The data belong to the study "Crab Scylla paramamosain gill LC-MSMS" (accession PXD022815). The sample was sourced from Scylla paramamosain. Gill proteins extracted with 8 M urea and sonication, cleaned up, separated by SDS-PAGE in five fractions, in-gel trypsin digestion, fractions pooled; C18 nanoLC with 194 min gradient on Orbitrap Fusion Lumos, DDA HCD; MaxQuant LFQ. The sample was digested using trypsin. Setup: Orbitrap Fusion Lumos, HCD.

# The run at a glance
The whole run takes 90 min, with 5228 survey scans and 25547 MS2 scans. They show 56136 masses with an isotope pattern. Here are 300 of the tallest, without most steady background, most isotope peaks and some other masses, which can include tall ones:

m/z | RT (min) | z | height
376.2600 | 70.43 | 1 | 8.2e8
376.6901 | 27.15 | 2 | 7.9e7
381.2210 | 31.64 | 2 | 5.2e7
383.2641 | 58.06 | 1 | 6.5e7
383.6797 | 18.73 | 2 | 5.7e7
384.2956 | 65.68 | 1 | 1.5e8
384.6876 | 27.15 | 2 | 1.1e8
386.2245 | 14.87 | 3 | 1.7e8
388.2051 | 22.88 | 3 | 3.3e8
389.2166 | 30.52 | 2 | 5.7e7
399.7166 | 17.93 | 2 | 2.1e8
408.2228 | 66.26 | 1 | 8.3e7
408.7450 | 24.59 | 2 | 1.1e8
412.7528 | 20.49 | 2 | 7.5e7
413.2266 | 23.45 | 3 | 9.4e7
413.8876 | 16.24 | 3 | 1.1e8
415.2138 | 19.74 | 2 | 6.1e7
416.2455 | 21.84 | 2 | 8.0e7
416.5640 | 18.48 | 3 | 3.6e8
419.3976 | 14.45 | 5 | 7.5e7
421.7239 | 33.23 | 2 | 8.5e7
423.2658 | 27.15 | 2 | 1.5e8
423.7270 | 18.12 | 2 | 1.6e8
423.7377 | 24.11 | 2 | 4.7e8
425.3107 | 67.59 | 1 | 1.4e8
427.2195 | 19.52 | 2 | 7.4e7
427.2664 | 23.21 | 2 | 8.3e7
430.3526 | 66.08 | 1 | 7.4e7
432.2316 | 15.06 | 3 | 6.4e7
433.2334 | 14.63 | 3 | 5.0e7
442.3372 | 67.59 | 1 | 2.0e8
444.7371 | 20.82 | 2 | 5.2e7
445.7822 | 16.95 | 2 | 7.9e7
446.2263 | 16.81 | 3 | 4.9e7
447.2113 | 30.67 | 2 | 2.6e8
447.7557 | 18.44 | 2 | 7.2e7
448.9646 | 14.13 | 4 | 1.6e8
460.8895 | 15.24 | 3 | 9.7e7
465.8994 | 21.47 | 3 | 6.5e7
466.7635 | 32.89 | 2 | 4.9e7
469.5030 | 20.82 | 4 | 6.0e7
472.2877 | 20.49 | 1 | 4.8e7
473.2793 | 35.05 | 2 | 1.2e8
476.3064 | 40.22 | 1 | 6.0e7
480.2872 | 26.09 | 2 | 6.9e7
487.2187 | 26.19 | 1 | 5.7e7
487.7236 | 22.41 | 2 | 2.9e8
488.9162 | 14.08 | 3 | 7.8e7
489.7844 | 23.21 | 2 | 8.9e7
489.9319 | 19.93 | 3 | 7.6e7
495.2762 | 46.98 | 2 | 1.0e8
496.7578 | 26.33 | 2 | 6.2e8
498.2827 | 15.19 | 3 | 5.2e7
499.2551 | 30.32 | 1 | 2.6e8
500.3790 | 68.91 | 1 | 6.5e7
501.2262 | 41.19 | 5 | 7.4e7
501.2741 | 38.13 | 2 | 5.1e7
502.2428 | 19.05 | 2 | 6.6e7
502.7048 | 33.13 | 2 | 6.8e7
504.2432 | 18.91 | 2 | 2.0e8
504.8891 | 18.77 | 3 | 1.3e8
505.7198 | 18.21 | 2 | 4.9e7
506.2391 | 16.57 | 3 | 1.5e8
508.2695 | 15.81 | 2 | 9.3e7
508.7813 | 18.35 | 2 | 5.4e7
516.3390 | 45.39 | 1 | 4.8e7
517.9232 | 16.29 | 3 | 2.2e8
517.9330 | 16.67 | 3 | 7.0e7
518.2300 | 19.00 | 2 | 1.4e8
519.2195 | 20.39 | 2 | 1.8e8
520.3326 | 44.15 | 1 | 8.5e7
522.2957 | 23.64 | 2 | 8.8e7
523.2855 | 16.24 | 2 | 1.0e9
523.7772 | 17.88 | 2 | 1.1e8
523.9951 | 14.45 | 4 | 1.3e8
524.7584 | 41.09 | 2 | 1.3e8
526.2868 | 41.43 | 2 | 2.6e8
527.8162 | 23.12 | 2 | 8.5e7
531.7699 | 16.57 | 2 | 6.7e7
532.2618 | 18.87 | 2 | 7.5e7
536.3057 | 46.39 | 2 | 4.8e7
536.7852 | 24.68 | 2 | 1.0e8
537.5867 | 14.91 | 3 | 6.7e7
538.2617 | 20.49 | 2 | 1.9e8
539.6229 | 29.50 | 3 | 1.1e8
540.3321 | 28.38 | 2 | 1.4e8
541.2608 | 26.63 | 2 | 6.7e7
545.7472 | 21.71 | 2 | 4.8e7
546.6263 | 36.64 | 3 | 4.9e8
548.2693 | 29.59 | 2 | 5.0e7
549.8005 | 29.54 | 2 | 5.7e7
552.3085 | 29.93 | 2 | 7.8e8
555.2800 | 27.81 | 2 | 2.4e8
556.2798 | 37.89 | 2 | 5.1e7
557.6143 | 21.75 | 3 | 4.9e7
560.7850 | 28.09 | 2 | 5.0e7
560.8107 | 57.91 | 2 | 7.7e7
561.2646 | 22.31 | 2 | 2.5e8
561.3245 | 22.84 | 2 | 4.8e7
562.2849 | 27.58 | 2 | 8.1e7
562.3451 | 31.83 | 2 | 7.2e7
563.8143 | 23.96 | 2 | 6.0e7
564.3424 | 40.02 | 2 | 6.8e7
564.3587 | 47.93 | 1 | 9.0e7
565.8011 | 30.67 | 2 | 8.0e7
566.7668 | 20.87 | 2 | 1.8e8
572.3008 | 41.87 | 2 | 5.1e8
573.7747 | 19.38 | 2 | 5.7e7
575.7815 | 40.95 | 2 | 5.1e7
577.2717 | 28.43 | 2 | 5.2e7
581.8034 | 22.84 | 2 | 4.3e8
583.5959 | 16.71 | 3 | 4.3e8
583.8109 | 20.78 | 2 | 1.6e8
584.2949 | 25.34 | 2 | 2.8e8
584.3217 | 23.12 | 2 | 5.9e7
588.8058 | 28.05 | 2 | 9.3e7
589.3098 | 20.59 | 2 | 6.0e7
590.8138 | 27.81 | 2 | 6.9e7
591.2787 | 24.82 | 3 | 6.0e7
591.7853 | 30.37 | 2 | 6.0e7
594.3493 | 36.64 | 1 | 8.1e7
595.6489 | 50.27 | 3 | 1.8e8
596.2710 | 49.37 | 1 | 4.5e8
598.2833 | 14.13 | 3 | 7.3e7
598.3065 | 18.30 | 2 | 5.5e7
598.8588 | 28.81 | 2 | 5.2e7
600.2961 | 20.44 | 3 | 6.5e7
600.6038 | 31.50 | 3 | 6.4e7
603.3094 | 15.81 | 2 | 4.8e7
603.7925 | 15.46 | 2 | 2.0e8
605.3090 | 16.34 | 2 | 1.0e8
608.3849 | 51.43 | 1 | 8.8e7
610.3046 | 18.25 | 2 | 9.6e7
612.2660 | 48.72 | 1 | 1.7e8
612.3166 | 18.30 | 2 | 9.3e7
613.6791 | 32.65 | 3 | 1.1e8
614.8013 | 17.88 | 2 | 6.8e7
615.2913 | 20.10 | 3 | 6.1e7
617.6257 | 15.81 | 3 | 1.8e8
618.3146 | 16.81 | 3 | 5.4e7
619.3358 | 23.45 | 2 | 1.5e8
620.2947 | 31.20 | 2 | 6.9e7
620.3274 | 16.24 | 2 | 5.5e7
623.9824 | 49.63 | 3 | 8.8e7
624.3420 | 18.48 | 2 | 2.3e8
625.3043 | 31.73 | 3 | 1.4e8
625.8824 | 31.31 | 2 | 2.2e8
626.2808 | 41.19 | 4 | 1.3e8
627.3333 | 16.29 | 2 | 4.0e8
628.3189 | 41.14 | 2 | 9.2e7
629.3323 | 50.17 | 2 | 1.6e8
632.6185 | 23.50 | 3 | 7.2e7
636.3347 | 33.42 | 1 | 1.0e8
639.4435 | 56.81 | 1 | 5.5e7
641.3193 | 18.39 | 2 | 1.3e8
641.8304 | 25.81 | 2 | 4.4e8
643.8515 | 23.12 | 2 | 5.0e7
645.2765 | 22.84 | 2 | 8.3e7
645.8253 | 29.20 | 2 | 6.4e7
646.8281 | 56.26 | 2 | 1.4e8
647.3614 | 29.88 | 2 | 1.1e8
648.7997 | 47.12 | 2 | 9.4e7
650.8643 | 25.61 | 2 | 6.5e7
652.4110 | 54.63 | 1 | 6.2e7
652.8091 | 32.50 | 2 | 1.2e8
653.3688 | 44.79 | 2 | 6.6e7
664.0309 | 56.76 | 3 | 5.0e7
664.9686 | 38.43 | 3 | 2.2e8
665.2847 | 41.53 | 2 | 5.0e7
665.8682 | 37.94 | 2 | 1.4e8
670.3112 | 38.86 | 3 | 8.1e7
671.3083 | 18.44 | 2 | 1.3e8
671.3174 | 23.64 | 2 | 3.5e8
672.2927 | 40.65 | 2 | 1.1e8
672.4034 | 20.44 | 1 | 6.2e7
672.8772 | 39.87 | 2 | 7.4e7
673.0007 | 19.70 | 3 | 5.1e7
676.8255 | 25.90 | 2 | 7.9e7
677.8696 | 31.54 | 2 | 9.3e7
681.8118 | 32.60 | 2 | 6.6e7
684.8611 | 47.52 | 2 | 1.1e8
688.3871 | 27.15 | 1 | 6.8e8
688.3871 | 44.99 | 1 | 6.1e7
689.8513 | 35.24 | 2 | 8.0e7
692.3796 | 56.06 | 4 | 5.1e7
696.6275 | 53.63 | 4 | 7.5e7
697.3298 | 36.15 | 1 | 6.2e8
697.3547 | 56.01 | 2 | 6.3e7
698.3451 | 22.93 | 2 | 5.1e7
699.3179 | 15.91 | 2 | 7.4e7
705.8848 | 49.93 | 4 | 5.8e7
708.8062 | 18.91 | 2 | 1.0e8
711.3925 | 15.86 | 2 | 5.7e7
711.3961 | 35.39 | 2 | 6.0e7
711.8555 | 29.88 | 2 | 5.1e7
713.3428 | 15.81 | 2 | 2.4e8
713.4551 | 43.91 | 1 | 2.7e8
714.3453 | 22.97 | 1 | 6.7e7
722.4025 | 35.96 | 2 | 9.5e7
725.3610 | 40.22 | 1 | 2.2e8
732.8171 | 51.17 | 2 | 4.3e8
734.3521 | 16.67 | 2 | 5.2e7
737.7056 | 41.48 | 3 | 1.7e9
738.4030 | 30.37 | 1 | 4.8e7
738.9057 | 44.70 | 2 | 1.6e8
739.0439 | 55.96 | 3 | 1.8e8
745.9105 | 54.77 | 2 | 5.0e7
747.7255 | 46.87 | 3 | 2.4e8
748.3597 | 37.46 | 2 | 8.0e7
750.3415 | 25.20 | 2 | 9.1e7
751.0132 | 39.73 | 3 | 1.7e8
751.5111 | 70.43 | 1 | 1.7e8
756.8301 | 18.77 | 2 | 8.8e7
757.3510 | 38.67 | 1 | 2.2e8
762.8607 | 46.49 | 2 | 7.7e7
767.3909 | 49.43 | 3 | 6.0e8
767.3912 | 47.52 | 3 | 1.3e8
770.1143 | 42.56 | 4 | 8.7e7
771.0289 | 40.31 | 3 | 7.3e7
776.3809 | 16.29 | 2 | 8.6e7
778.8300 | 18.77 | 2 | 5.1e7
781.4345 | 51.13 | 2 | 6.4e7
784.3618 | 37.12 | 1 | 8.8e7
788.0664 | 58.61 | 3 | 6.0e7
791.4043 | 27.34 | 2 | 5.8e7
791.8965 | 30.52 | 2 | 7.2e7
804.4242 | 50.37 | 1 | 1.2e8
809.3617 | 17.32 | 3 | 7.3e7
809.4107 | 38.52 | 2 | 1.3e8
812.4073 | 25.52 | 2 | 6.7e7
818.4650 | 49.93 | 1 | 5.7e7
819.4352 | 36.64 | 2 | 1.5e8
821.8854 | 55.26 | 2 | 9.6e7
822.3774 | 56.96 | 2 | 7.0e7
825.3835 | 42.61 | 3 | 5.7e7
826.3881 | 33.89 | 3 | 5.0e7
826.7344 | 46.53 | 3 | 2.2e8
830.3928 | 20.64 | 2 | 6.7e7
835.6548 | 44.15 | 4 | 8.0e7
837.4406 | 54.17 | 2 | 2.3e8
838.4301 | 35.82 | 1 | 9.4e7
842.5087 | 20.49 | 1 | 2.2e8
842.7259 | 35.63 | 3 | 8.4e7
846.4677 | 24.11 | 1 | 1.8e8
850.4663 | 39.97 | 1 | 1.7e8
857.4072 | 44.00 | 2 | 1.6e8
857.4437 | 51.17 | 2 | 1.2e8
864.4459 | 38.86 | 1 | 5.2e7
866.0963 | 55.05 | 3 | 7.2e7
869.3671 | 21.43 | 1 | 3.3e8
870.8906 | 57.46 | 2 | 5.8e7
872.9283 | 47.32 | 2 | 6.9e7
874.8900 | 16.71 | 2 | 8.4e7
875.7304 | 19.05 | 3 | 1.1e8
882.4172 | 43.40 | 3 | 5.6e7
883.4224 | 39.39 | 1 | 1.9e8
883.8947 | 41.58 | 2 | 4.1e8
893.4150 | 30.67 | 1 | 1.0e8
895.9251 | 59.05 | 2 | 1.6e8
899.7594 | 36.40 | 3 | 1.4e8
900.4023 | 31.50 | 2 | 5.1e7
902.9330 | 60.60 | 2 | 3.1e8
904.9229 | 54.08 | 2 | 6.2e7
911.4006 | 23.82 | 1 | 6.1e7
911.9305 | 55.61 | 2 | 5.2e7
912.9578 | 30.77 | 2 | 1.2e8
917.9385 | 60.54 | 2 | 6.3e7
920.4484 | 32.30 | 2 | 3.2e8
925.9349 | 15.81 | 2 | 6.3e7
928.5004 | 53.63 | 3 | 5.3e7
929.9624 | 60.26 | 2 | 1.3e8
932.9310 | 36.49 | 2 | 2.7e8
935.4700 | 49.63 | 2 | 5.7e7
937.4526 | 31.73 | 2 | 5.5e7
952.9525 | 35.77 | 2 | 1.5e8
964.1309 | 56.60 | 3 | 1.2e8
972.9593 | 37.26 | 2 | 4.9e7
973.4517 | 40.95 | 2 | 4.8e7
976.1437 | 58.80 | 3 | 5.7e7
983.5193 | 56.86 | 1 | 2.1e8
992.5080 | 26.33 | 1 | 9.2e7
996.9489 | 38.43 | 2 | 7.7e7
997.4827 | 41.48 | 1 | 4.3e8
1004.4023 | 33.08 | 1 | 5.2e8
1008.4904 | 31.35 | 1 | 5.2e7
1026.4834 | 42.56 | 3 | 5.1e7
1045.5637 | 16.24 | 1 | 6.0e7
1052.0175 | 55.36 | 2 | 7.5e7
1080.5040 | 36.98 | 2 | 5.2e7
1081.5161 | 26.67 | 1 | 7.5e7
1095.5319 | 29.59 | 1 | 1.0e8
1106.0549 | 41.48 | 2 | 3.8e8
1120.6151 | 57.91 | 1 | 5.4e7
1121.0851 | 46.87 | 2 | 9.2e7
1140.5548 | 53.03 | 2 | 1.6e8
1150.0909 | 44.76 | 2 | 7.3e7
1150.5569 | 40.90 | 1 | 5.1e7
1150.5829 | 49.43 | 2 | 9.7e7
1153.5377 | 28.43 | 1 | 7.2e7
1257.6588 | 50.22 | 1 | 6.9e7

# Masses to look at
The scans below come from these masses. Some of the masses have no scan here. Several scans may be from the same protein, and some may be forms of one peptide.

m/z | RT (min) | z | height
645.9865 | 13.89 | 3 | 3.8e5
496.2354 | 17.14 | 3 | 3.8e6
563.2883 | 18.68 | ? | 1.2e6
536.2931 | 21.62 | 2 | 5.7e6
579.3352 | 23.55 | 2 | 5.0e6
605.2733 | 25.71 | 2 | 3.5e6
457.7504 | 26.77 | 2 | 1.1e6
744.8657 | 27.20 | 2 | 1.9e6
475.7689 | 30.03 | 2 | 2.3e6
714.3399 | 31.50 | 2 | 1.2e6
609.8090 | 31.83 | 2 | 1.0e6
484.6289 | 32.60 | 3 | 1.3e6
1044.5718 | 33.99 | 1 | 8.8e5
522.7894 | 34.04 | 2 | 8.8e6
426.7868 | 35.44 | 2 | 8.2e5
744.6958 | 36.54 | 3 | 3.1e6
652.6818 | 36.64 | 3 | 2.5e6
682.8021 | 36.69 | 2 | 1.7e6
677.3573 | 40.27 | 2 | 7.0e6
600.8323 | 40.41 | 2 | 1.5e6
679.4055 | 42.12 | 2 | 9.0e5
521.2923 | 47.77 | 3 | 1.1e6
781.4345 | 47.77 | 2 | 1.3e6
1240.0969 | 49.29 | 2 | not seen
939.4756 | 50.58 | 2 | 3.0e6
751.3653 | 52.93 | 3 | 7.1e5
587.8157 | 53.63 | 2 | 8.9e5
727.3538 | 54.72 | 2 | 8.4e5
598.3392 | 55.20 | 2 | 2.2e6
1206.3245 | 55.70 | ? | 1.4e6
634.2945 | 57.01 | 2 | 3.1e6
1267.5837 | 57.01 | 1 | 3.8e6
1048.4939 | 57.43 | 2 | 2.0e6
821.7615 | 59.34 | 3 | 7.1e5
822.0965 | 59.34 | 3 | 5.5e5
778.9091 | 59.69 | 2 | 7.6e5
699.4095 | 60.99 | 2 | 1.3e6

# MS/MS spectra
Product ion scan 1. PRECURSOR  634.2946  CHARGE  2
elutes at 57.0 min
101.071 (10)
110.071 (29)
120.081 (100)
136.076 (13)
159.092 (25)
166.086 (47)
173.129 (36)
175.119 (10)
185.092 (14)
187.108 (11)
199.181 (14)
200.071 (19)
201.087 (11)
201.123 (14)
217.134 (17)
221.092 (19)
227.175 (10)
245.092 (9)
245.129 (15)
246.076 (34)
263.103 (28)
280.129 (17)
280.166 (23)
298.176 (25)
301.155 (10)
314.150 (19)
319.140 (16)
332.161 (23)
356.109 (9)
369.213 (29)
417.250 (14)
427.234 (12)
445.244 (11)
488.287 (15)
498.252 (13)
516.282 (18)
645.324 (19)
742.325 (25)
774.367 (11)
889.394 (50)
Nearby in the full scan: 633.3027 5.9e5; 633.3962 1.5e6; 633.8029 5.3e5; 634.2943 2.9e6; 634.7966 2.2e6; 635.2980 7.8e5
Putative peptide: FPSLAEEDVNF - confident
Peak identities: immonium F 120.081 | y1 166.086 | SL-CO internal 173.129 | PS internal 185.092 | AE internal 201.087 | SL internal 201.123 | a2 217.134 | b2 245.129 | y2-NH3 263.103 | y2 280.129 | PSL-H2O internal 280.166 | PSL internal 298.176 | b3-H2O 314.150 | b3 332.161 | PSLA internal 369.213 | a4 417.250 | b4-H2O 427.234 | b4 445.244 | a5 488.287 | PSLAE internal 498.252 | b5 516.282 | b6 645.324 | b7 774.367 | b8 889.394

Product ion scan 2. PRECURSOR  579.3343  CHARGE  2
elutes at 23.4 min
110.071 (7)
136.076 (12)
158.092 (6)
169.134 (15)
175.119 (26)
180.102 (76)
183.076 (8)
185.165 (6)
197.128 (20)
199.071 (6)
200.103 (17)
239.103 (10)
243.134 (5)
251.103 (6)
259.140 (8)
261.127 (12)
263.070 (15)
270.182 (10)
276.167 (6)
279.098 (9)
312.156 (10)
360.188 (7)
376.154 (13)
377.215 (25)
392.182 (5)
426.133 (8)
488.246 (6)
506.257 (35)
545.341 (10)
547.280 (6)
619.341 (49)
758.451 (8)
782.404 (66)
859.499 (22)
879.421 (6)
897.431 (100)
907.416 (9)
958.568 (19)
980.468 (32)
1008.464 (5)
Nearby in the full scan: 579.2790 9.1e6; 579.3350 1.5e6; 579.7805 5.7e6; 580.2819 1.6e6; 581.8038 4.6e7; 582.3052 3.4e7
Putative peptide: QAVTISPKWK - unlikely
Peak identities: b2-NH3 183.076 | b2 200.103 | y6 758.451 | y7 859.499 | y8 958.568

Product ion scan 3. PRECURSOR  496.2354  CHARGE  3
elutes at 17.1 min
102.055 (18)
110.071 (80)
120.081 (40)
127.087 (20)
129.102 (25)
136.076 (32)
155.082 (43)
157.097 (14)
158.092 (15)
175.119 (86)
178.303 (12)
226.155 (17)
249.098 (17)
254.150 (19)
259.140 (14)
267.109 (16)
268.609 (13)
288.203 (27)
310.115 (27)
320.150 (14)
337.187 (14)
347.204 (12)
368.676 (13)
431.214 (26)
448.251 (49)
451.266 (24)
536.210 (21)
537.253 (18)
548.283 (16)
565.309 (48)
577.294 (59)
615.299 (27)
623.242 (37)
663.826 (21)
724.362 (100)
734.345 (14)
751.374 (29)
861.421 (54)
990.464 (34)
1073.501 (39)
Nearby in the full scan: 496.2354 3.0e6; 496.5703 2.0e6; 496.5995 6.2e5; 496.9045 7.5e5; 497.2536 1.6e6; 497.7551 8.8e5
Putative peptide: SPEHGDIGENYIR - confident
Peak identities: immonium E 102.055 | immonium H 110.071 | immonium Y 136.076 | a2 157.097 | y1-NH3 158.092 | y1 175.119 | y2 288.203 | HGD internal 310.115 | y3 451.266 | PEHGD internal 536.210 | y4-NH3 548.283 | y4 565.309 | b6 623.242 | y6-NH3 734.345 | y6 751.374

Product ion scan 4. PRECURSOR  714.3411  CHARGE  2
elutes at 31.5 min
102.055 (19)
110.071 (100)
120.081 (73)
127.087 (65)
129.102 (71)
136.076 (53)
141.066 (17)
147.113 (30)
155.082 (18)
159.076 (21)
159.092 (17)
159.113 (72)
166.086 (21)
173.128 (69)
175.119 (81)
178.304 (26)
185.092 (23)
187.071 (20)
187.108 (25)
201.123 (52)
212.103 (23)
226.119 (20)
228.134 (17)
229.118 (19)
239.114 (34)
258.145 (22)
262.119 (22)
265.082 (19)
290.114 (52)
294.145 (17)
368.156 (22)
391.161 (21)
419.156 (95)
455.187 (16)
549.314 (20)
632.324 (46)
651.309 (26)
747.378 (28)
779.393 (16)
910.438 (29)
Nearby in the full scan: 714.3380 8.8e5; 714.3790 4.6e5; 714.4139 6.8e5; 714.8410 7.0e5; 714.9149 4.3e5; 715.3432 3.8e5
Putative peptide: none found

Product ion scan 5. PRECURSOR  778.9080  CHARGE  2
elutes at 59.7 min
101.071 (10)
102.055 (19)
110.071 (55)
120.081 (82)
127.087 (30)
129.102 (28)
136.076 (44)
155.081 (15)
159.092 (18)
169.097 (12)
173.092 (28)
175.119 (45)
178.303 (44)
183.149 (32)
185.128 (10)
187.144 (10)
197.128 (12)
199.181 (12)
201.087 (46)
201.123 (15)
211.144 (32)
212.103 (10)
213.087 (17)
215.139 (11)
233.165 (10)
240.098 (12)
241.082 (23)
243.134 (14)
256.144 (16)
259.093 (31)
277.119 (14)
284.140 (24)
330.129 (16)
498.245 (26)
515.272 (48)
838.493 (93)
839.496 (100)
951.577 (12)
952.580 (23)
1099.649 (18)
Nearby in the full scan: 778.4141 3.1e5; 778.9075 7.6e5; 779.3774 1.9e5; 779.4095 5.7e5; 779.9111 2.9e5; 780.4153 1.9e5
Putative peptide: AEEEFLPLLPWGR - confident
Peak identities: immonium E 102.055 | immonium F 120.081 | immonium W 159.092 | a2 173.092 | y1 175.119 | b2 201.087 | b3 330.129 | y4-NH3 498.245 | y4 515.272 | y7 838.493 | y7 M+1 839.496 | y8 951.577

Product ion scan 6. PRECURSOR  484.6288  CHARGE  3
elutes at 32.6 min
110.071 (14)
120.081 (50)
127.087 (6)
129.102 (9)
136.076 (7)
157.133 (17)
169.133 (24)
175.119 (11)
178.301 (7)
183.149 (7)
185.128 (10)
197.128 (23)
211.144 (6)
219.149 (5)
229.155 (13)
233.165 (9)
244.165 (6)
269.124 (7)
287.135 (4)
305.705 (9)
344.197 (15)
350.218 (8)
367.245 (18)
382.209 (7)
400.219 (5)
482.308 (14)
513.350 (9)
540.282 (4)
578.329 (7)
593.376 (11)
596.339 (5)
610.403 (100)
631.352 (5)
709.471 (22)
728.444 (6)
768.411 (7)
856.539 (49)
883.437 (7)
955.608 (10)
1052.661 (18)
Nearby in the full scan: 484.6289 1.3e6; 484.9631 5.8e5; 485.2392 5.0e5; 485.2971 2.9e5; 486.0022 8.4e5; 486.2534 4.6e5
Putative peptide: LAGGTPVFVPLRPK - confident
Peak identities: immonium F 120.081 | y1-H2O 129.102 | a2 157.133 | PV-CO internal 169.133 | PL-CO internal 183.149 | b2 185.128 | PV internal 197.128 | PL internal 211.144 | y2 244.165 | AGGT internal 287.135 | y5^2+ 305.705 | PVF internal 344.197 | PLR internal 367.245 | b5-H2O 382.209 | b5 400.219 | y4 513.350 | b7-H2O 578.329 | y5-NH3 593.376 | b7 596.339 | y5 610.403 | y6 709.471 | y7 856.539 | y8 955.608 | y9 1052.661

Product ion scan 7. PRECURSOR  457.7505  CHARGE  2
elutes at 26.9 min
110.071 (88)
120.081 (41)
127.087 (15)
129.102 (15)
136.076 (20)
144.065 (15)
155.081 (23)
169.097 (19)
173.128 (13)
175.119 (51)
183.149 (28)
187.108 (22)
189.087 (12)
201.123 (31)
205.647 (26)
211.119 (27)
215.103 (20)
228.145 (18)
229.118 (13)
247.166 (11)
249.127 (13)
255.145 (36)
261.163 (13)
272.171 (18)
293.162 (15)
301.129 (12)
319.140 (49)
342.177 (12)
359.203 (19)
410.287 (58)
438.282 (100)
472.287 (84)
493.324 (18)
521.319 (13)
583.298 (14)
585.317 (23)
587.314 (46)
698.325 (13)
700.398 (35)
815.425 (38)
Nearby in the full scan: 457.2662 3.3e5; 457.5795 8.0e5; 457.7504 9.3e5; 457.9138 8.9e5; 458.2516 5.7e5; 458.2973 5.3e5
Putative peptide: VDLDISPR - confident
Peak identities: y1 175.119 | a2 187.108 | b2 215.103 | y2-NH3 255.145 | y2 272.171 | y3-NH3 342.177 | y3 359.203 | y4 472.287 | y5 587.314 | y6 700.398 | y7 815.425

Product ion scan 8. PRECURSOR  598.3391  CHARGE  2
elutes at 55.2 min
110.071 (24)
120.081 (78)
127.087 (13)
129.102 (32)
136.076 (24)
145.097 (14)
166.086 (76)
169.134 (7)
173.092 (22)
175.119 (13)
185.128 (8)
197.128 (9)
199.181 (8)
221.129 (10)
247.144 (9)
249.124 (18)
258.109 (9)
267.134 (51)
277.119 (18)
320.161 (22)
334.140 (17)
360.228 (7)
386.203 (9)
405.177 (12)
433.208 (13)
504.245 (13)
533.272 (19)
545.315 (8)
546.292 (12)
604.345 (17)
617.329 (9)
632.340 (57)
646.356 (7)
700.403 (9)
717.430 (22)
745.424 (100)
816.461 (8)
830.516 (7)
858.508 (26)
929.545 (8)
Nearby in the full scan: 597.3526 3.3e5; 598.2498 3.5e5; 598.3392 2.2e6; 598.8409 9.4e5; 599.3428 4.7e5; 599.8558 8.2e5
Putative peptide: KAGEFVLIATF - confident
Peak identities: immonium F 120.081 | AT-CO internal 145.097 | y1 166.086 | AT internal 173.092 | IA internal 185.128 | FV internal 247.144 | y2-H2O 249.124 | AGE internal 258.109 | y2 267.134 | EF internal 277.119 | y3-H2O 320.161 | GEF internal 334.140 | FVL internal 360.228 | b4 386.203 | AGEF internal 405.177 | GEFV internal 433.208 | b5 533.272 | a6 604.345 | b6 632.340 | a7 717.430 | b7 745.424 | a8 830.516 | b8 858.508 | b9 929.545

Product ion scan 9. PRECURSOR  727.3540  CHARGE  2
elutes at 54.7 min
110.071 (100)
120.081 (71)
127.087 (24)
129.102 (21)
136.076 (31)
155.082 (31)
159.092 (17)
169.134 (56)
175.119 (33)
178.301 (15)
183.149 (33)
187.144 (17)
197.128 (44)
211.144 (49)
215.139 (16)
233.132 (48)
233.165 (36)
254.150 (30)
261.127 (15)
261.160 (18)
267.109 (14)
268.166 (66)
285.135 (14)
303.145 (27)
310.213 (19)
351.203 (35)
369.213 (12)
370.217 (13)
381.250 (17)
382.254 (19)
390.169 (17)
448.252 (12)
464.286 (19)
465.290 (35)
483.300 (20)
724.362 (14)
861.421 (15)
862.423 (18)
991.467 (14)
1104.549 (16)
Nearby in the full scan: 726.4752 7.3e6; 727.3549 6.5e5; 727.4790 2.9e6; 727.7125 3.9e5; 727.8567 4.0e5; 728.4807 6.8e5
Putative peptide: no reliable match

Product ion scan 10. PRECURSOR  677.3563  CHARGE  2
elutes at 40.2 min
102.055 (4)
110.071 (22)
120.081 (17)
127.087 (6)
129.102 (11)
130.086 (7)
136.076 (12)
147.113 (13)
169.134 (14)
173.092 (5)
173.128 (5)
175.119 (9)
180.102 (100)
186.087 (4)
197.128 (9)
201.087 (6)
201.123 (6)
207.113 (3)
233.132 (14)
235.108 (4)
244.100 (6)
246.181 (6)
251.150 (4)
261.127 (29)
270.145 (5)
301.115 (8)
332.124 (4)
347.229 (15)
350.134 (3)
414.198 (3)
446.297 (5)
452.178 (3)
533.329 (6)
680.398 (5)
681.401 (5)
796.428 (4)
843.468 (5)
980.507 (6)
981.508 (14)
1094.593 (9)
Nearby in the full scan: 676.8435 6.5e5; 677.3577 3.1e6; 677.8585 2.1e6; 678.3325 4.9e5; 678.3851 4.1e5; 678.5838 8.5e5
Putative peptide: IM(ox)IGQDFSVTVK - confident
Peak identities: immonium F 120.081 | y1-H2O 129.102 | y1-NH3 130.086 | y1 147.113 | b2-CH4SO 197.128 | a2 233.132 | y2 246.181 | b2 261.127 | GQD internal 301.115 | DFS-H2O internal 332.124 | y3 347.229 | DFS internal 350.134 | IGQD internal 414.198 | y4 446.297 | y5 533.329 | y6 680.398 | y9 980.507

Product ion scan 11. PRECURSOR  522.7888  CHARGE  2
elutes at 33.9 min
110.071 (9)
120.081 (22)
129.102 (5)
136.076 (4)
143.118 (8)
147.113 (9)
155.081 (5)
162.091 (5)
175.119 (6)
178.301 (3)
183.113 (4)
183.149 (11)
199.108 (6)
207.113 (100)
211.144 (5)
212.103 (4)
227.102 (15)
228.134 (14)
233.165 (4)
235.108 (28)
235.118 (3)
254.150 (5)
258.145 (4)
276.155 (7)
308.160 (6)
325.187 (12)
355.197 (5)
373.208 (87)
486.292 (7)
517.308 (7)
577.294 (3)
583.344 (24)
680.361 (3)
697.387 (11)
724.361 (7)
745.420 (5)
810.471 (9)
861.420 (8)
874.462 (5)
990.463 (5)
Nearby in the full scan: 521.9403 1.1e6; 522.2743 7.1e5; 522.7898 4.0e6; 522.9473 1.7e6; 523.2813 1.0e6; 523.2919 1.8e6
Putative peptide: SFLNPLPEK - confident
Peak identities: immonium F 120.081 | y1-H2O 129.102 | y1 147.113 | PL-CO internal 183.149 | PE-CO internal 199.108 | a2 207.113 | PL internal 211.144 | NP internal 212.103 | PE internal 227.102 | LN internal 228.134 | b2 235.108 | y2-H2O 258.145 | y2 276.155 | LNP internal 325.187 | y3-H2O 355.197 | y3 373.208 | y4 486.292 | y5 583.344 | y6-NH3 680.361 | y6 697.387 | y7 810.471

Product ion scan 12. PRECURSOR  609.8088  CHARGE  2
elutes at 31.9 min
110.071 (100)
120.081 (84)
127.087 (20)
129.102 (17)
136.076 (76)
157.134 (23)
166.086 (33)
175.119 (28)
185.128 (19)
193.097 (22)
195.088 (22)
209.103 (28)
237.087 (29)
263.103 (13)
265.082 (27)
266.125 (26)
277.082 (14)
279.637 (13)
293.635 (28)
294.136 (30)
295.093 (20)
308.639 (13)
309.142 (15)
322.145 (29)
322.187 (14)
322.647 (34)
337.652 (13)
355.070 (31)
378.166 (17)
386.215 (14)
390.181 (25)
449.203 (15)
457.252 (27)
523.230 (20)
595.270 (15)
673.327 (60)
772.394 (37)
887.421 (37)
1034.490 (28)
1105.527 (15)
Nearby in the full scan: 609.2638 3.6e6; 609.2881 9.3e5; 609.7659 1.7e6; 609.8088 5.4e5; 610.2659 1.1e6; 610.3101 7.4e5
Putative peptide: LAFDVSEAGPGR - confident
Peak identities: immonium F 120.081 | a2 157.134 | y1 175.119 | b2 185.128 | y4 386.215 | FDVS internal 449.203 | y5 457.252 | y7 673.327 | y8 772.394 | y9 887.421 | y10 1034.490 | y11 1105.527

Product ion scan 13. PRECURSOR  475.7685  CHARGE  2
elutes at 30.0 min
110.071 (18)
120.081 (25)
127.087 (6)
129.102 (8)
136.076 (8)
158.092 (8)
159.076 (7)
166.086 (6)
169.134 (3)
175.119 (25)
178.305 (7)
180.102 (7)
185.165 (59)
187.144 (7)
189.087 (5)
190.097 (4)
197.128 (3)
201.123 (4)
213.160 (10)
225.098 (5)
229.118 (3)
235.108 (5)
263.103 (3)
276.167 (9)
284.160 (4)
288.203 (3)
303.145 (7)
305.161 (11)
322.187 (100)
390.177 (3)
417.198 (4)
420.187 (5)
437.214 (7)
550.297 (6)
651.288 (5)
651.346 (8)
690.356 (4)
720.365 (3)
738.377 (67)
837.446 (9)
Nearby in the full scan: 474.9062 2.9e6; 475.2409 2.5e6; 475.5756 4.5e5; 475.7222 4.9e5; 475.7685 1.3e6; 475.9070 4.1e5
Putative peptide: LVSTIDFR - confident
Peak identities: immonium F 120.081 | y1-NH3 158.092 | y1 175.119 | a2 185.165 | ST internal 189.087 | ID-CO internal 201.123 | b2 213.160 | ID internal 229.118 | DF-CO internal 235.108 | DF internal 263.103 | y2-NH3 305.161 | y2 322.187 | STID internal 417.198 | y3-NH3 420.187 | y3 437.214 | y4 550.297 | y5 651.346 | y6-H2O 720.365 | y6 738.377 | y7 837.446

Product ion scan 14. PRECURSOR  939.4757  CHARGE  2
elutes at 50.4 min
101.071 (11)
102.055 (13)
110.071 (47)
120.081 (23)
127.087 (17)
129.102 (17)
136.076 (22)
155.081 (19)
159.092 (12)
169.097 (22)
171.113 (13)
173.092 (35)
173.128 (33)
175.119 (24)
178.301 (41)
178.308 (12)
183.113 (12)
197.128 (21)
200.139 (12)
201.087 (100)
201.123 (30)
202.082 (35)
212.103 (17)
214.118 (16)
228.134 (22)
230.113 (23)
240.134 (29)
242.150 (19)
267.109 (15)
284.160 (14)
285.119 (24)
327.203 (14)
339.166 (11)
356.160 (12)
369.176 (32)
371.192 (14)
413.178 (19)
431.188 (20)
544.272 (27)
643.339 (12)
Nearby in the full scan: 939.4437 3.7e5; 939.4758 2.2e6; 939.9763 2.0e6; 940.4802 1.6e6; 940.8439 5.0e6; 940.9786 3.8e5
Putative peptide: NSTQLVNLSGSSSITVAEA - possible
Peak identities: immonium Q 101.071 | immonium E 102.055 | y2-H2O 201.087 | b2 202.082 | b3-H2O 285.119 | LVN internal 327.203 | y4-H2O 371.192 | b4-H2O 413.178 | b4 431.188 | b5 544.272 | b6 643.339

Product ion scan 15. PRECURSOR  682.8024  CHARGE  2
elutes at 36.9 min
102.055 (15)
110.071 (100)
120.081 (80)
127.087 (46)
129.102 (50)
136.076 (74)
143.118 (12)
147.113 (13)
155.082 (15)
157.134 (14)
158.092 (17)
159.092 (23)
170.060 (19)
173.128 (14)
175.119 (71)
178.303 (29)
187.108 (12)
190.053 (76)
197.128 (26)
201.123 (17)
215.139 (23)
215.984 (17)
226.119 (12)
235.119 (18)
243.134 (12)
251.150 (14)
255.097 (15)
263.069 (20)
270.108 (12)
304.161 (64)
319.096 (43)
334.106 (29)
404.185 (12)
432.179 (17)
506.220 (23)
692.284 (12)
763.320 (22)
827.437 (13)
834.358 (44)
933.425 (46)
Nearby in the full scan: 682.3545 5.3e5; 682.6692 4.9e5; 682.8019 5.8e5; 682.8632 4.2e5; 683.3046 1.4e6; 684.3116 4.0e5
Putative peptide: (ac)-M(ox)EIVAAADSDER - confident
Peak identities: immonium E 102.055 | y1-NH3 158.092 | y1 175.119 | b1 190.053 | b2-CH4SO 255.097 | y2 304.161 | b2 319.096 | a3 404.185 | b3 432.179 | y4 506.220 | y6 692.284 | y7 763.320 | y8 834.358 | y9 933.425

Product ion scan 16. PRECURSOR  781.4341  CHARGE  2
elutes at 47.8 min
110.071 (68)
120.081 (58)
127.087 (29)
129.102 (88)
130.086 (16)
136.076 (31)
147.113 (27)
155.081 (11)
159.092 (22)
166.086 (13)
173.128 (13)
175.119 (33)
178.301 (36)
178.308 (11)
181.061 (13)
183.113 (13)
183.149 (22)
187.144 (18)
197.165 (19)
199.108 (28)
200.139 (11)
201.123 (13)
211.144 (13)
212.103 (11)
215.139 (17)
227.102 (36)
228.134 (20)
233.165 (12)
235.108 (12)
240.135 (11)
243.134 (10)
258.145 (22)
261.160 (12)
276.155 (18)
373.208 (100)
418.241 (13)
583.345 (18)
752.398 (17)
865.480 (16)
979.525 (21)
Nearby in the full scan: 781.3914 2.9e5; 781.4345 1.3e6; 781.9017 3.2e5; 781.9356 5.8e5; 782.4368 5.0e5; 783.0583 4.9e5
Compared with scan 11, this peptide measures about 517.29 Da heavier. The peaks in common include that scan's y1, y2, y3 and y5. Moved by the same mass: scan 11's b2 to 752.398 (b6 here).
Putative peptide: KIEFSFLNPLPEK - confident
Peak identities: immonium F 120.081 | y1-H2O 129.102 | y1-NH3 130.086 | y1 147.113 | y2-H2O 258.145 | y2 276.155 | y3 373.208 | y5 583.345 | b6 752.398 | b7 865.480 | b8 979.525

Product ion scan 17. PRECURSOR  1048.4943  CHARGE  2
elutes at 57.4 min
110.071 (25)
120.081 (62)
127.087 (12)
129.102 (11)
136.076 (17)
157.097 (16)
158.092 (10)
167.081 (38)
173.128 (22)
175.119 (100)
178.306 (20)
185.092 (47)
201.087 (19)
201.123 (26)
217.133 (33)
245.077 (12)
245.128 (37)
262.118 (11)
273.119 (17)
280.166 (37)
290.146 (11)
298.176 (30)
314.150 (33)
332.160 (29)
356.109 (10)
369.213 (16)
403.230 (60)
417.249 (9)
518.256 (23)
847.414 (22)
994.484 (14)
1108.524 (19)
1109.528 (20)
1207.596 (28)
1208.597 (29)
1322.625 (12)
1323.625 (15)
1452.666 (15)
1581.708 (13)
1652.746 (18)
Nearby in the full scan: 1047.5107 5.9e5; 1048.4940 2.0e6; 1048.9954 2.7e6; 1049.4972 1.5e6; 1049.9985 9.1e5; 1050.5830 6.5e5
Against scan 1, this peptide measures about 828.40 Da heavier. Shared peaks include that scan's b2 and b3. Shifted by that mass: that scan's y1 to 994.484 (y8 here), y2 to 1108.524 (y9 here).
Putative peptide: FPSLAEEDVNFSIEDIDR - confident
Peak identities: immonium F 120.081 | PS-CO internal 157.097 | y1-NH3 158.092 | PS-H2O internal 167.081 | SL-CO internal 173.128 | y1 175.119 | PS internal 185.092 | AE internal 201.087 | SL internal 201.123 | a2 217.133 | ED internal 245.077 | b2 245.128 | NF internal 262.118 | y2-NH3 273.119 | PSL-H2O internal 280.166 | y2 290.146 | PSL internal 298.176 | b3-H2O 314.150 | b3 332.160 | PSLA internal 369.213 | y3 403.230 | y4 518.256 | y7 847.414 | y8 994.484 | y9 1108.524 | y9 M+1 1109.528 | y10 1207.596 | y10 M+1 1208.597 | y11 1322.625 | y11 M+1 1323.625

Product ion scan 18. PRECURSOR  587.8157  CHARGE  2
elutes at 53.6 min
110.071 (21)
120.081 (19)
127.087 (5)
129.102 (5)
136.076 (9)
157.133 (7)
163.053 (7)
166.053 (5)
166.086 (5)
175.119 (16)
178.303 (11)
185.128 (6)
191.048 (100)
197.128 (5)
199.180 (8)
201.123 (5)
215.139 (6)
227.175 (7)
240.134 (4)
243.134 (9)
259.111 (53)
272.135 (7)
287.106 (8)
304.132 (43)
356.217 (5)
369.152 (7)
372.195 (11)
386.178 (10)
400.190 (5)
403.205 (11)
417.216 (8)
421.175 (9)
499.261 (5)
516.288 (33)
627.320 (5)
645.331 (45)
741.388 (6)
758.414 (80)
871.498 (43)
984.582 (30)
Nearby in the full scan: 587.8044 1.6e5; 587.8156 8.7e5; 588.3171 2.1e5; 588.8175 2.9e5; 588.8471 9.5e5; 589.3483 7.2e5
Putative peptide: (carb)-M(ox)ILLEINNR - probable
Peak identities: a1 163.053 | y1 175.119 | b1 191.048 | IL-CO internal 199.180 | LE-CO internal 215.139 | IL internal 227.175 | b2-CH4SO 240.134 | LE internal 243.134 | y2-NH3 272.135 | b2 304.132 | LLE internal 356.217 | y3-NH3 386.178 | y3 403.205 | b3 417.216 | y4-NH3 499.261 | y4 516.288 | y5-H2O 627.320 | y5 645.331 | y6-NH3 741.388 | y6 758.414 | y7 871.498 | y8 984.582

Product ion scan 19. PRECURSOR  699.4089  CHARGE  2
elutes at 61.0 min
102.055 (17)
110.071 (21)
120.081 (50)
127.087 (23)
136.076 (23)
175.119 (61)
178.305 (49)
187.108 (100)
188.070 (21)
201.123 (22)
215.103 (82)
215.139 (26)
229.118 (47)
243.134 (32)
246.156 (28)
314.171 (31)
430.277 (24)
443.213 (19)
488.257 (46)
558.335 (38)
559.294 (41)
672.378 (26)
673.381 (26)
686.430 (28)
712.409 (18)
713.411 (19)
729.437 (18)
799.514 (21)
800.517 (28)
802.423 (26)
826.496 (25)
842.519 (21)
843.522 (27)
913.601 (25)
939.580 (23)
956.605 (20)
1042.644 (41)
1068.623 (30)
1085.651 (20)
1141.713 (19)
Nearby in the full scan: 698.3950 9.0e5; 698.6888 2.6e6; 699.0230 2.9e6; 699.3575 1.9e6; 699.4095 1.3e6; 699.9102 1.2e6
Putative peptide: DVVELLK(carb)QAIAR - probable
Peak identities: immonium E 102.055 | y1 175.119 | a2 187.108 | b2 215.103 | y2 246.156 | b3 314.171 | y4 430.277 | b4 443.213 | y5 558.335 | y6-NH3 712.409 | y6 729.437 | y7 842.519

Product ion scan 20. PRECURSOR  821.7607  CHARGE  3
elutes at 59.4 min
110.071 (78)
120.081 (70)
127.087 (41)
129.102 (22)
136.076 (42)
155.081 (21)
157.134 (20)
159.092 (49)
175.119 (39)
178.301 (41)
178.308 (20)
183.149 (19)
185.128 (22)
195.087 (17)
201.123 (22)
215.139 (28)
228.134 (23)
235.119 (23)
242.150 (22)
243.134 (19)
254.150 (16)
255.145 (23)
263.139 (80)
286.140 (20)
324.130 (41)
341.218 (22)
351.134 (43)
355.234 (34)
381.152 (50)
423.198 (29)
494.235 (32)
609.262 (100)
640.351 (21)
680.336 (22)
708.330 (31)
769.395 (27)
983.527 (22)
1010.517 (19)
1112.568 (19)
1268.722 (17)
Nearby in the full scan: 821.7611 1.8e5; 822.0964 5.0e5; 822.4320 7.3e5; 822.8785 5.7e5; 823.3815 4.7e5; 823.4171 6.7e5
Putative peptide: ELPGVGSVVEGLDVETLESALGHR - probable
Peak identities: immonium H 110.071 | y1 175.119 | a2 215.139 | b2 243.134 | y6 640.351 | y7 769.395 | y9 983.527 | y10 1112.568

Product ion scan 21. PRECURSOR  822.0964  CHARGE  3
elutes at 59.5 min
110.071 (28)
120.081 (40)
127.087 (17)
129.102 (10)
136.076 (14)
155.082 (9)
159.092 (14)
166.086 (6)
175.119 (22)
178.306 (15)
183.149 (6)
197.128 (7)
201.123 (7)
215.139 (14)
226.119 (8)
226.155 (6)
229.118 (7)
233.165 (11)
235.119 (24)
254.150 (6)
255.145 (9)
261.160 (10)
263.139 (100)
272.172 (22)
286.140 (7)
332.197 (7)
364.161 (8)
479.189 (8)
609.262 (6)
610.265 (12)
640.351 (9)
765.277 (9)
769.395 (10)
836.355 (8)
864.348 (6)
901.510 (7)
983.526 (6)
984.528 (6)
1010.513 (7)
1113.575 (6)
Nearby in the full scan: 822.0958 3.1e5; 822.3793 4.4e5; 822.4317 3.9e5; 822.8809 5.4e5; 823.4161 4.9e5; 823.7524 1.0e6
Putative peptide: ELPGVGSVVEGLDVETLESALGHR isolated at M+1 - possible
Peak identities: immonium H 110.071 | y1 175.119 | a2 215.139 | y6 640.351 | y7 769.395 | y9 983.526 | y9 M+1 984.528

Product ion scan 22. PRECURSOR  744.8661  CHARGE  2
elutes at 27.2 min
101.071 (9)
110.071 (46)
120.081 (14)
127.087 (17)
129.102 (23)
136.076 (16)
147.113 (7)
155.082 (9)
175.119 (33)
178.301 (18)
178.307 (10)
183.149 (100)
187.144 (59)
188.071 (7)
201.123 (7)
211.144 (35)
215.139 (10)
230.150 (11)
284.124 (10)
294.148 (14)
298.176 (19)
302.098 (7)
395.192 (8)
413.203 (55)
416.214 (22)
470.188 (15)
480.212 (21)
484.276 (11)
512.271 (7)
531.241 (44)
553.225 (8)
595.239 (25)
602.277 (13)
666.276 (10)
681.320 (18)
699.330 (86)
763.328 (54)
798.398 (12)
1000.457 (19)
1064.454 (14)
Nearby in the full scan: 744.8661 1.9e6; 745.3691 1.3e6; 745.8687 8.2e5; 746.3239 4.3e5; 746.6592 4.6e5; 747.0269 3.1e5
Putative peptide: TIPISDVPAN(deam)GEM(ox)K - confident
Peak identities: y1-H2O 129.102 | y1 147.113 | a2 187.144 | b2 215.139 | y2-CH4SO 230.150 | PAN(deam) internal 284.124 | y2 294.148 | PIS internal 298.176 | N(deam)GE internal 302.098 | PISD internal 413.203 | y4-CH4SO 416.214 | PAN(deam)GE internal 470.188 | y4 480.212 | PISDV internal 512.271 | y5-CH4SO 531.241 | y5 595.239 | y6-CH4SO 602.277 | y6 666.276 | y7-CH4SO 699.330 | y7 763.328 | y8-CH4SO 798.398 | y10-CH4SO 1000.457 | y10 1064.454

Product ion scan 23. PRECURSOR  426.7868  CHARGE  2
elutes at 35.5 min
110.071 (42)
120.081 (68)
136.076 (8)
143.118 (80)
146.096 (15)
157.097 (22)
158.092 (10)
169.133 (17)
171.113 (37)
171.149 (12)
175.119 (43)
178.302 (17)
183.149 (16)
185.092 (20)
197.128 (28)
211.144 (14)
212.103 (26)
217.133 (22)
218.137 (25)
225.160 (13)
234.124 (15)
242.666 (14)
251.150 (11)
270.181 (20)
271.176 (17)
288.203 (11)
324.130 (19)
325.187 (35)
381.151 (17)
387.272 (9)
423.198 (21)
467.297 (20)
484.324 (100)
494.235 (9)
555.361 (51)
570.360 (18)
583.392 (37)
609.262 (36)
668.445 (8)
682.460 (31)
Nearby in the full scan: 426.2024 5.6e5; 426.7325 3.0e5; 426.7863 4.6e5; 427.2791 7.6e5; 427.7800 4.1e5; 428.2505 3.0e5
Putative peptide: GLVVPVIR - confident
Peak identities: a2 143.118 | y1-NH3 158.092 | VP-CO internal 169.133 | b2 171.113 | y1 175.119 | VP internal 197.128 | y4^2+ 242.666 | b3 270.181 | y2-NH3 271.176 | y2 288.203 | y3 387.272 | y4-NH3 467.297 | y4 484.324 | y5 583.392 | y6 682.460

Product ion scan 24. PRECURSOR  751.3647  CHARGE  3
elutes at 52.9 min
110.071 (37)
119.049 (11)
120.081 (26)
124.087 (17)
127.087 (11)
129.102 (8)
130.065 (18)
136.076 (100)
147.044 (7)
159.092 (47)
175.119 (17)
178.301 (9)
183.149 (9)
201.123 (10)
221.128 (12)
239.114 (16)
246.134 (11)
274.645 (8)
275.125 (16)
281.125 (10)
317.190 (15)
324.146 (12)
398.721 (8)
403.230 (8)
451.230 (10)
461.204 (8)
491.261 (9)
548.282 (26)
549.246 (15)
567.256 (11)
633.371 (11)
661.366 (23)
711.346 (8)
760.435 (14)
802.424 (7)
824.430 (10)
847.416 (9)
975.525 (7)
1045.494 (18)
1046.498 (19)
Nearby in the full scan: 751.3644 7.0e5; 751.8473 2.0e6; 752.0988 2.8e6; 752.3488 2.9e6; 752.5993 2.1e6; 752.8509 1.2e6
Relative to scan 17, the neutral mass is about 156.10 Da heavier. Recurring here: scan 17's y1, y3 and y7.
Putative peptide: RFPSLAEEDVNFSIEDIDR - possible
Peak identities: immonium F 120.081 | y1 175.119 | y3 403.230 | y7 847.416 | b9 1045.494 | b9 M+1 1046.498

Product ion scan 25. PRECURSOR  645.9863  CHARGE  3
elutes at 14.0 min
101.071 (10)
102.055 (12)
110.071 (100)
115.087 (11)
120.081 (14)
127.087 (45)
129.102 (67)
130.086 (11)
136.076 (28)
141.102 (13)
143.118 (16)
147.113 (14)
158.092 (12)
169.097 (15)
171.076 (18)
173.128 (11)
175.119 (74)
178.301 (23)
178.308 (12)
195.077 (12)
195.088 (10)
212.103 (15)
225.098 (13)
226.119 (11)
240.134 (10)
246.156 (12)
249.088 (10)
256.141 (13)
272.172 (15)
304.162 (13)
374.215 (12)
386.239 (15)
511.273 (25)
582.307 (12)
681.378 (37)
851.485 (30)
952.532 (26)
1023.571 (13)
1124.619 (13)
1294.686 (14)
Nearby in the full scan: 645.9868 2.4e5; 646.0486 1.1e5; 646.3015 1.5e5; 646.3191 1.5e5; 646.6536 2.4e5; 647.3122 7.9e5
Putative peptide: NPATGHSM(ox)TATGLGLHQAR - confident
Peak identities: immonium Q 101.071 | immonium H 110.071 | PA-CO internal 141.102 | y1-NH3 158.092 | PA internal 169.097 | y1 175.119 | b2-NH3 195.077 | GH internal 195.088 | b2 212.103 | HS internal 225.098 | y2 246.156 | y4^2+ 256.141 | y3 374.215 | y4 511.273 | y6 681.378 | y8 851.485 | y9 952.532 | y10 1023.571 | y11 1124.619 | y13-CH4SO 1294.686

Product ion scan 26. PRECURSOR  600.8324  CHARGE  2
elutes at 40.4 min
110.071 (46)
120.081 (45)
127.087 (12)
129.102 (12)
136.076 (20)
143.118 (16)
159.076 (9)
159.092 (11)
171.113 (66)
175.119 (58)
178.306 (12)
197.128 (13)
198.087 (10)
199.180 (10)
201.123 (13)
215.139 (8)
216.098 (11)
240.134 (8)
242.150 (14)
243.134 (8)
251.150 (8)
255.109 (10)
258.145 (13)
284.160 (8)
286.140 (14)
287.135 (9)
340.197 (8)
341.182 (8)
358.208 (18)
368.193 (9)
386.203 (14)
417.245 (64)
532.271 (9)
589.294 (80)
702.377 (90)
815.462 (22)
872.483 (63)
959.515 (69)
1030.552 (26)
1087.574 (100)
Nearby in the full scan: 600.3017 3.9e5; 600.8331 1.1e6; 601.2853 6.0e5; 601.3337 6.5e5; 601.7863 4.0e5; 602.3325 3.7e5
Putative peptide: IGASGLLGDIER - confident
Peak identities: a2 143.118 | AS internal 159.076 | b2 171.113 | y1 175.119 | GAS-H2O internal 198.087 | IE-CO internal 215.139 | GAS internal 216.098 | SGL-H2O internal 240.134 | b3 242.150 | IE internal 243.134 | SGL internal 258.145 | LGD internal 286.140 | y2-NH3 287.135 | a5 358.208 | b5-H2O 368.193 | b5 386.203 | y3 417.245 | y4 532.271 | y5 589.294 | y6 702.377 | y7 815.462 | y8 872.483 | y9 959.515 | y10 1030.552 | y11 1087.574

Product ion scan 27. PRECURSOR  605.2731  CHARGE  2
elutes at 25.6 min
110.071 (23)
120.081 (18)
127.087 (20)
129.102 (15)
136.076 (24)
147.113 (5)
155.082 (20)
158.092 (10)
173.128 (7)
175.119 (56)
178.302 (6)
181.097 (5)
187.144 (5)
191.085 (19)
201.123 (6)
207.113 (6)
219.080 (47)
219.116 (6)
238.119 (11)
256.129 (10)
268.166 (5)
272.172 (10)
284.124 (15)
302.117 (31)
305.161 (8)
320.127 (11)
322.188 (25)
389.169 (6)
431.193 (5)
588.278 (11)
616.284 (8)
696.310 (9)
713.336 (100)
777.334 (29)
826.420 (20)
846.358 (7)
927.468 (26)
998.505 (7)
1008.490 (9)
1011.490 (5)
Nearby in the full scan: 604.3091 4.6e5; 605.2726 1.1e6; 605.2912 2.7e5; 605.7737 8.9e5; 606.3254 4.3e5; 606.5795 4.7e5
Putative peptide: M(ox)ATLPGM(ox)WDR - probable
Peak identities: b2-CH4SO 155.082 | y1-NH3 158.092 | y1 175.119 | a2 191.085 | b2 219.080 | b3-CH4SO 256.129 | LPG internal 268.166 | b3-H2O 302.117 | b3 320.127 | y6^2+ 389.169 | y5-CH4SO 616.284 | y6-CH4SO 713.336 | y6 777.334 | y7-CH4SO 826.420 | y8-CH4SO 927.468 | y9-CH4SO 998.505

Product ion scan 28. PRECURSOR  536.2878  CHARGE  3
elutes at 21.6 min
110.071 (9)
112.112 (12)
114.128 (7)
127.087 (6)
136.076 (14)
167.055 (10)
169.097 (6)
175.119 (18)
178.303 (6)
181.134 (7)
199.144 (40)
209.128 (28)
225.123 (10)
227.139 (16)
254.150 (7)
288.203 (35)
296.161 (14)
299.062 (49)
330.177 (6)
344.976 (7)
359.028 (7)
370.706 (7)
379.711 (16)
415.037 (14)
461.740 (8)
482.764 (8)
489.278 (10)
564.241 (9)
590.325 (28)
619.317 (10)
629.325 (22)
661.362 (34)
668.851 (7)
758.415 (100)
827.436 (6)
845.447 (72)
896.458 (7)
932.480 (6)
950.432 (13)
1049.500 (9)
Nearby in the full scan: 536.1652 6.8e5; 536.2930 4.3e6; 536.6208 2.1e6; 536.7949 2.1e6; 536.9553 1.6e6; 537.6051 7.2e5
Putative peptide: unidentified

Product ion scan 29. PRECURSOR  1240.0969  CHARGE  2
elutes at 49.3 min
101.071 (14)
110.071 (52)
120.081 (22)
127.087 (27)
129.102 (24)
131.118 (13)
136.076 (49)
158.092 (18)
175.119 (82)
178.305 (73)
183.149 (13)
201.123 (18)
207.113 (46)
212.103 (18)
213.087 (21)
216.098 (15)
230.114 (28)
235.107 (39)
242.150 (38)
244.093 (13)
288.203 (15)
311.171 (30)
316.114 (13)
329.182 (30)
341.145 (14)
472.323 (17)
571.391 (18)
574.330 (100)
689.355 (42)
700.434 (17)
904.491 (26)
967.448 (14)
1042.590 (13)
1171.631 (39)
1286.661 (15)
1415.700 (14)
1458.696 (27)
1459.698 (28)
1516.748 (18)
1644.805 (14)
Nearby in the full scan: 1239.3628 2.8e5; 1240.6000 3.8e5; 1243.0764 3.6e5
Putative peptide: AYLTQEEGATEDEVNEEVAIIR - confident
Peak identities: immonium Q 101.071 | immonium Y 136.076 | y1-NH3 158.092 | y1 175.119 | a2 207.113 | GAT-H2O internal 212.103 | GAT internal 230.114 | b2 235.107 | y2 288.203 | EEG internal 316.114 | y4 472.323 | y5 571.391 | y6 700.434 | y9 1042.590 | y10 1171.631 | y11 1286.661 | y12 1415.700 | y13 1516.748 | y15 1644.805

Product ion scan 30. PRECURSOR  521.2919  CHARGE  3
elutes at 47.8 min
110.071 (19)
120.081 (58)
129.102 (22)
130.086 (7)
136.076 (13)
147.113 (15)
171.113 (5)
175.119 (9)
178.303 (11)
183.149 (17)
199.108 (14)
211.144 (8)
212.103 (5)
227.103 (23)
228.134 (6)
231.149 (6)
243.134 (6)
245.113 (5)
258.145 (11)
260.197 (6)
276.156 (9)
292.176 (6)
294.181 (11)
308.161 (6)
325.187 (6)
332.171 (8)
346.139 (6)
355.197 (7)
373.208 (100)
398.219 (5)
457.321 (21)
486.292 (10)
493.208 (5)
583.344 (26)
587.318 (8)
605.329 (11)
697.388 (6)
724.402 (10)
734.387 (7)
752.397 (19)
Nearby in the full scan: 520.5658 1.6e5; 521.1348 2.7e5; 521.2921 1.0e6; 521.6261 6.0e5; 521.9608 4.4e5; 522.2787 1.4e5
The same neutral mass as scan 16, at another charge and at about the same time. Recurring here: scan 16's b6, y1, y2, y3 and y5.
Putative peptide: KIEFSFLNPLPEK - confident
Peak identities: immonium F 120.081 | y1-H2O 129.102 | y1-NH3 130.086 | y1 147.113 | PL-CO internal 183.149 | PE-CO internal 199.108 | PL internal 211.144 | NP internal 212.103 | PE internal 227.103 | LN internal 228.134 | IE internal 243.134 | y2-H2O 258.145 | y2 276.156 | y5^2+ 292.176 | LNP internal 325.187 | y3-H2O 355.197 | y3 373.208 | y4 486.292 | y5 583.344 | b5-H2O 587.318 | b5 605.329 | y6 697.388 | a6 724.402 | b6-H2O 734.387 | b6 752.397

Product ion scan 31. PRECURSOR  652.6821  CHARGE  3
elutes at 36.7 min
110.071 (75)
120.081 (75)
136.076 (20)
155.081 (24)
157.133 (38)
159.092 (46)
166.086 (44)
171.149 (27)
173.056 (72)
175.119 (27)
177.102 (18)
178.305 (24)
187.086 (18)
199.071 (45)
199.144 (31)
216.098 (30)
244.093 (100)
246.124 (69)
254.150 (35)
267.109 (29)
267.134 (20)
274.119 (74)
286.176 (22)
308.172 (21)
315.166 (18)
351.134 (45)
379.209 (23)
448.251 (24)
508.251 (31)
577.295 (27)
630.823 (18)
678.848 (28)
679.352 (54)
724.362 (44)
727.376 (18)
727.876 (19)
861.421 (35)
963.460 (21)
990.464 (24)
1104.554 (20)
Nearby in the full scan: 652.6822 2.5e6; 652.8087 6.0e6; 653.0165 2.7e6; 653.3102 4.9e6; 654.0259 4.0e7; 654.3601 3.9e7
Putative peptide: LSRELPGVGSVVEGLDVET - possible
Peak identities: y8 861.421 | y11 1104.554

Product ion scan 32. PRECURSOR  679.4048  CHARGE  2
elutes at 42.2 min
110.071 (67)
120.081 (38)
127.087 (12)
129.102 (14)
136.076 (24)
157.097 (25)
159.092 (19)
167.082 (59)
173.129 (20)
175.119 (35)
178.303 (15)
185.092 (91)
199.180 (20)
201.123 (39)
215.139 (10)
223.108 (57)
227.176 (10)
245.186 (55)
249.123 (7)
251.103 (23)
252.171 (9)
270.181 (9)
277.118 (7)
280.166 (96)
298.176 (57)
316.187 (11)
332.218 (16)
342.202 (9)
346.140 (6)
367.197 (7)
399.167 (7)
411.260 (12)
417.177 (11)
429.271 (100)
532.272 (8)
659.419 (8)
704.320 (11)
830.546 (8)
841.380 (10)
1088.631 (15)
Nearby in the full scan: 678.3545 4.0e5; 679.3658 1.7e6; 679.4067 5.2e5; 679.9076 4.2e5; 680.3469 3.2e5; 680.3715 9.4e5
Putative peptide: no peptide assigned

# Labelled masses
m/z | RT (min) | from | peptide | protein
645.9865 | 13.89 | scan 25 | NPATGHSM(ox)TATGLGLHQAR | Calponin-homology (CH) domain-containing protein (A0AAW0UF51)
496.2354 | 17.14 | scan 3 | SPEHGDIGENYIR | Aminotransferase class I/classII large domain-containing protein (A0AAW0T3C7)
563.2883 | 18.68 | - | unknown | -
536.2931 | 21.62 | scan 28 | unknown | -
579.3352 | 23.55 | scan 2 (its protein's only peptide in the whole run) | QAVTISPKWK (only a guess) | C2H2-type domain-containing protein (A0AAW0UG64), if the peptide is right (rests on one peptide)
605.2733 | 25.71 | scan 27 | M(ox)ATLPGM(ox)WDR | Aminotransferase class I/classII large domain-containing protein (A0AAW0T3C7)
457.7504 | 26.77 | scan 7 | VDLDISPR | Calponin-homology (CH) domain-containing protein (A0AAW0UF51)
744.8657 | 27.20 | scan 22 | TIPISDVPAN(deam)GEM(ox)K | Transglutaminase-like domain-containing protein (A0AAW0TQQ7)
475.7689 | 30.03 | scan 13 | LVSTIDFR | Mitochondrial enolase superfamily member 1 (A0AAW0SMS1)
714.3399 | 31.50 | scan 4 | unknown | -
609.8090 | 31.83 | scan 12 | LAFDVSEAGPGR | Calponin-homology (CH) domain-containing protein (A0AAW0UF51)
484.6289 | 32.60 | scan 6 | LAGGTPVFVPLRPK | Aminotransferase class I/classII large domain-containing protein (A0AAW0T3C7)
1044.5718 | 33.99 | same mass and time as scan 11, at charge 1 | SFLNPLPEK | Transglutaminase-like domain-containing protein (A0AAW0TQQ7)
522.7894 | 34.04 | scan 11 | SFLNPLPEK | Transglutaminase-like domain-containing protein (A0AAW0TQQ7)
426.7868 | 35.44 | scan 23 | GLVVPVIR | Dihydrolipoyllysine-residue succinyltransferase component of 2-oxoglutarate dehydrogenase complex, mitochondrial (A0AAW0U426)
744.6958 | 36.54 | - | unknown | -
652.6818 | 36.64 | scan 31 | LSRELPGVGSVVEGLDVET (uncertain) | Signal recognition particle subunit SRP72 (A0AAW0TQE7), if the peptide is right
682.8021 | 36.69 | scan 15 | (ac)-M(ox)EIVAAADSDER | Phosphotransferase (A0AAW0USS4)
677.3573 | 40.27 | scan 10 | IM(ox)IGQDFSVTVK | Transglutaminase-like domain-containing protein (A0AAW0TQQ7)
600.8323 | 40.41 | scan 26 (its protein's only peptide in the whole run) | IGASGLLGDIER | Deoxyribose-phosphate aldolase (A0AAW0UC02) (rests on one peptide)
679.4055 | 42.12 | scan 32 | unknown | -
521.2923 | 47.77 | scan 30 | KIEFSFLNPLPEK | Transglutaminase-like domain-containing protein (A0AAW0TQQ7)
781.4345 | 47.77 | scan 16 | KIEFSFLNPLPEK | Transglutaminase-like domain-containing protein (A0AAW0TQQ7)
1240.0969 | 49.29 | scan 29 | AYLTQEEGATEDEVNEEVAIIR | Signal recognition particle subunit SRP72 (A0AAW0TQE7)
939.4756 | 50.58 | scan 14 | NSTQLVNLSGSSSITVAEA (uncertain) | Transglutaminase-like domain-containing protein (A0AAW0TQQ7), if the peptide is right
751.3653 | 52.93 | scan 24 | RFPSLAEEDVNFSIEDIDR (uncertain) | Transglutaminase-like domain-containing protein (A0AAW0TQQ7), if the peptide is right
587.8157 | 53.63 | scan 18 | (carb)-M(ox)ILLEINNR | Arp2/3 complex 34 kDa subunit (A0AAW0UVU9)
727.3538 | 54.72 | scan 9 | unknown | -
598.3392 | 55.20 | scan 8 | KAGEFVLIATF | Transglutaminase-like domain-containing protein (A0AAW0TQQ7)
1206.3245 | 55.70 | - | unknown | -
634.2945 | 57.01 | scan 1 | FPSLAEEDVNF | Transglutaminase-like domain-containing protein (A0AAW0TQQ7)
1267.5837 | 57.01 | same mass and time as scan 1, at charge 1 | FPSLAEEDVNF | Transglutaminase-like domain-containing protein (A0AAW0TQQ7)
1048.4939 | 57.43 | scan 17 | FPSLAEEDVNFSIEDIDR | Transglutaminase-like domain-containing protein (A0AAW0TQQ7)
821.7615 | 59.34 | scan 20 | ELPGVGSVVEGLDVETLESALGHR | Signal recognition particle subunit SRP72 (A0AAW0TQE7)
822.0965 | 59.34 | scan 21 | ELPGVGSVVEGLDVETLESALGHR isolated at M+1 (uncertain) | Signal recognition particle subunit SRP72 (A0AAW0TQE7), if the peptide is right
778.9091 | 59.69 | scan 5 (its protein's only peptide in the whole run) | AEEEFLPLLPWGR | Dipeptidyl peptidase 3 (A0AAW0SV56) (rests on one peptide)
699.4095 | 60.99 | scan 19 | DVVELLK(carb)QAIAR | Phosphotransferase (A0AAW0USS4)

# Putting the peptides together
- Scans 1, 8, 10, 11, 16, 17, 22 and 30: 7 peptides of Transglutaminase-like domain-containing protein (O3P69_012822, A0AAW0TQQ7). These scans cover residues 627-656, 765-777, 795-808 and 817-827 of its 846 residues. Scans 14 and 24 may belong here too.
- Scans 3, 6 and 27: 3 peptides of Aminotransferase class I/classII large domain-containing protein (O3P69_018501, A0AAW0T3C7). These scans cover residues 177-190, 270-279 and 426-438 of its 486 residues.
- Scans 7, 12 and 25: 3 peptides of Calponin-homology (CH) domain-containing protein (O3P69_004113, A0AAW0UF51). These scans cover residues 410-417, 2371-2389 and 2676-2687 of its 3083 residues.
- Scans 15 and 19: 2 peptides of Phosphotransferase (O3P69_000998, A0AAW0USS4). These scans cover residues 1-12 and 222-233 of its 505 residues.
- Scans 20 and 29: 2 peptides of Signal recognition particle subunit SRP72 (O3P69_008856, A0AAW0TQE7). These scans cover residues 205-226 and 504-527 of its 666 residues. Scans 21 and 31 may belong here too.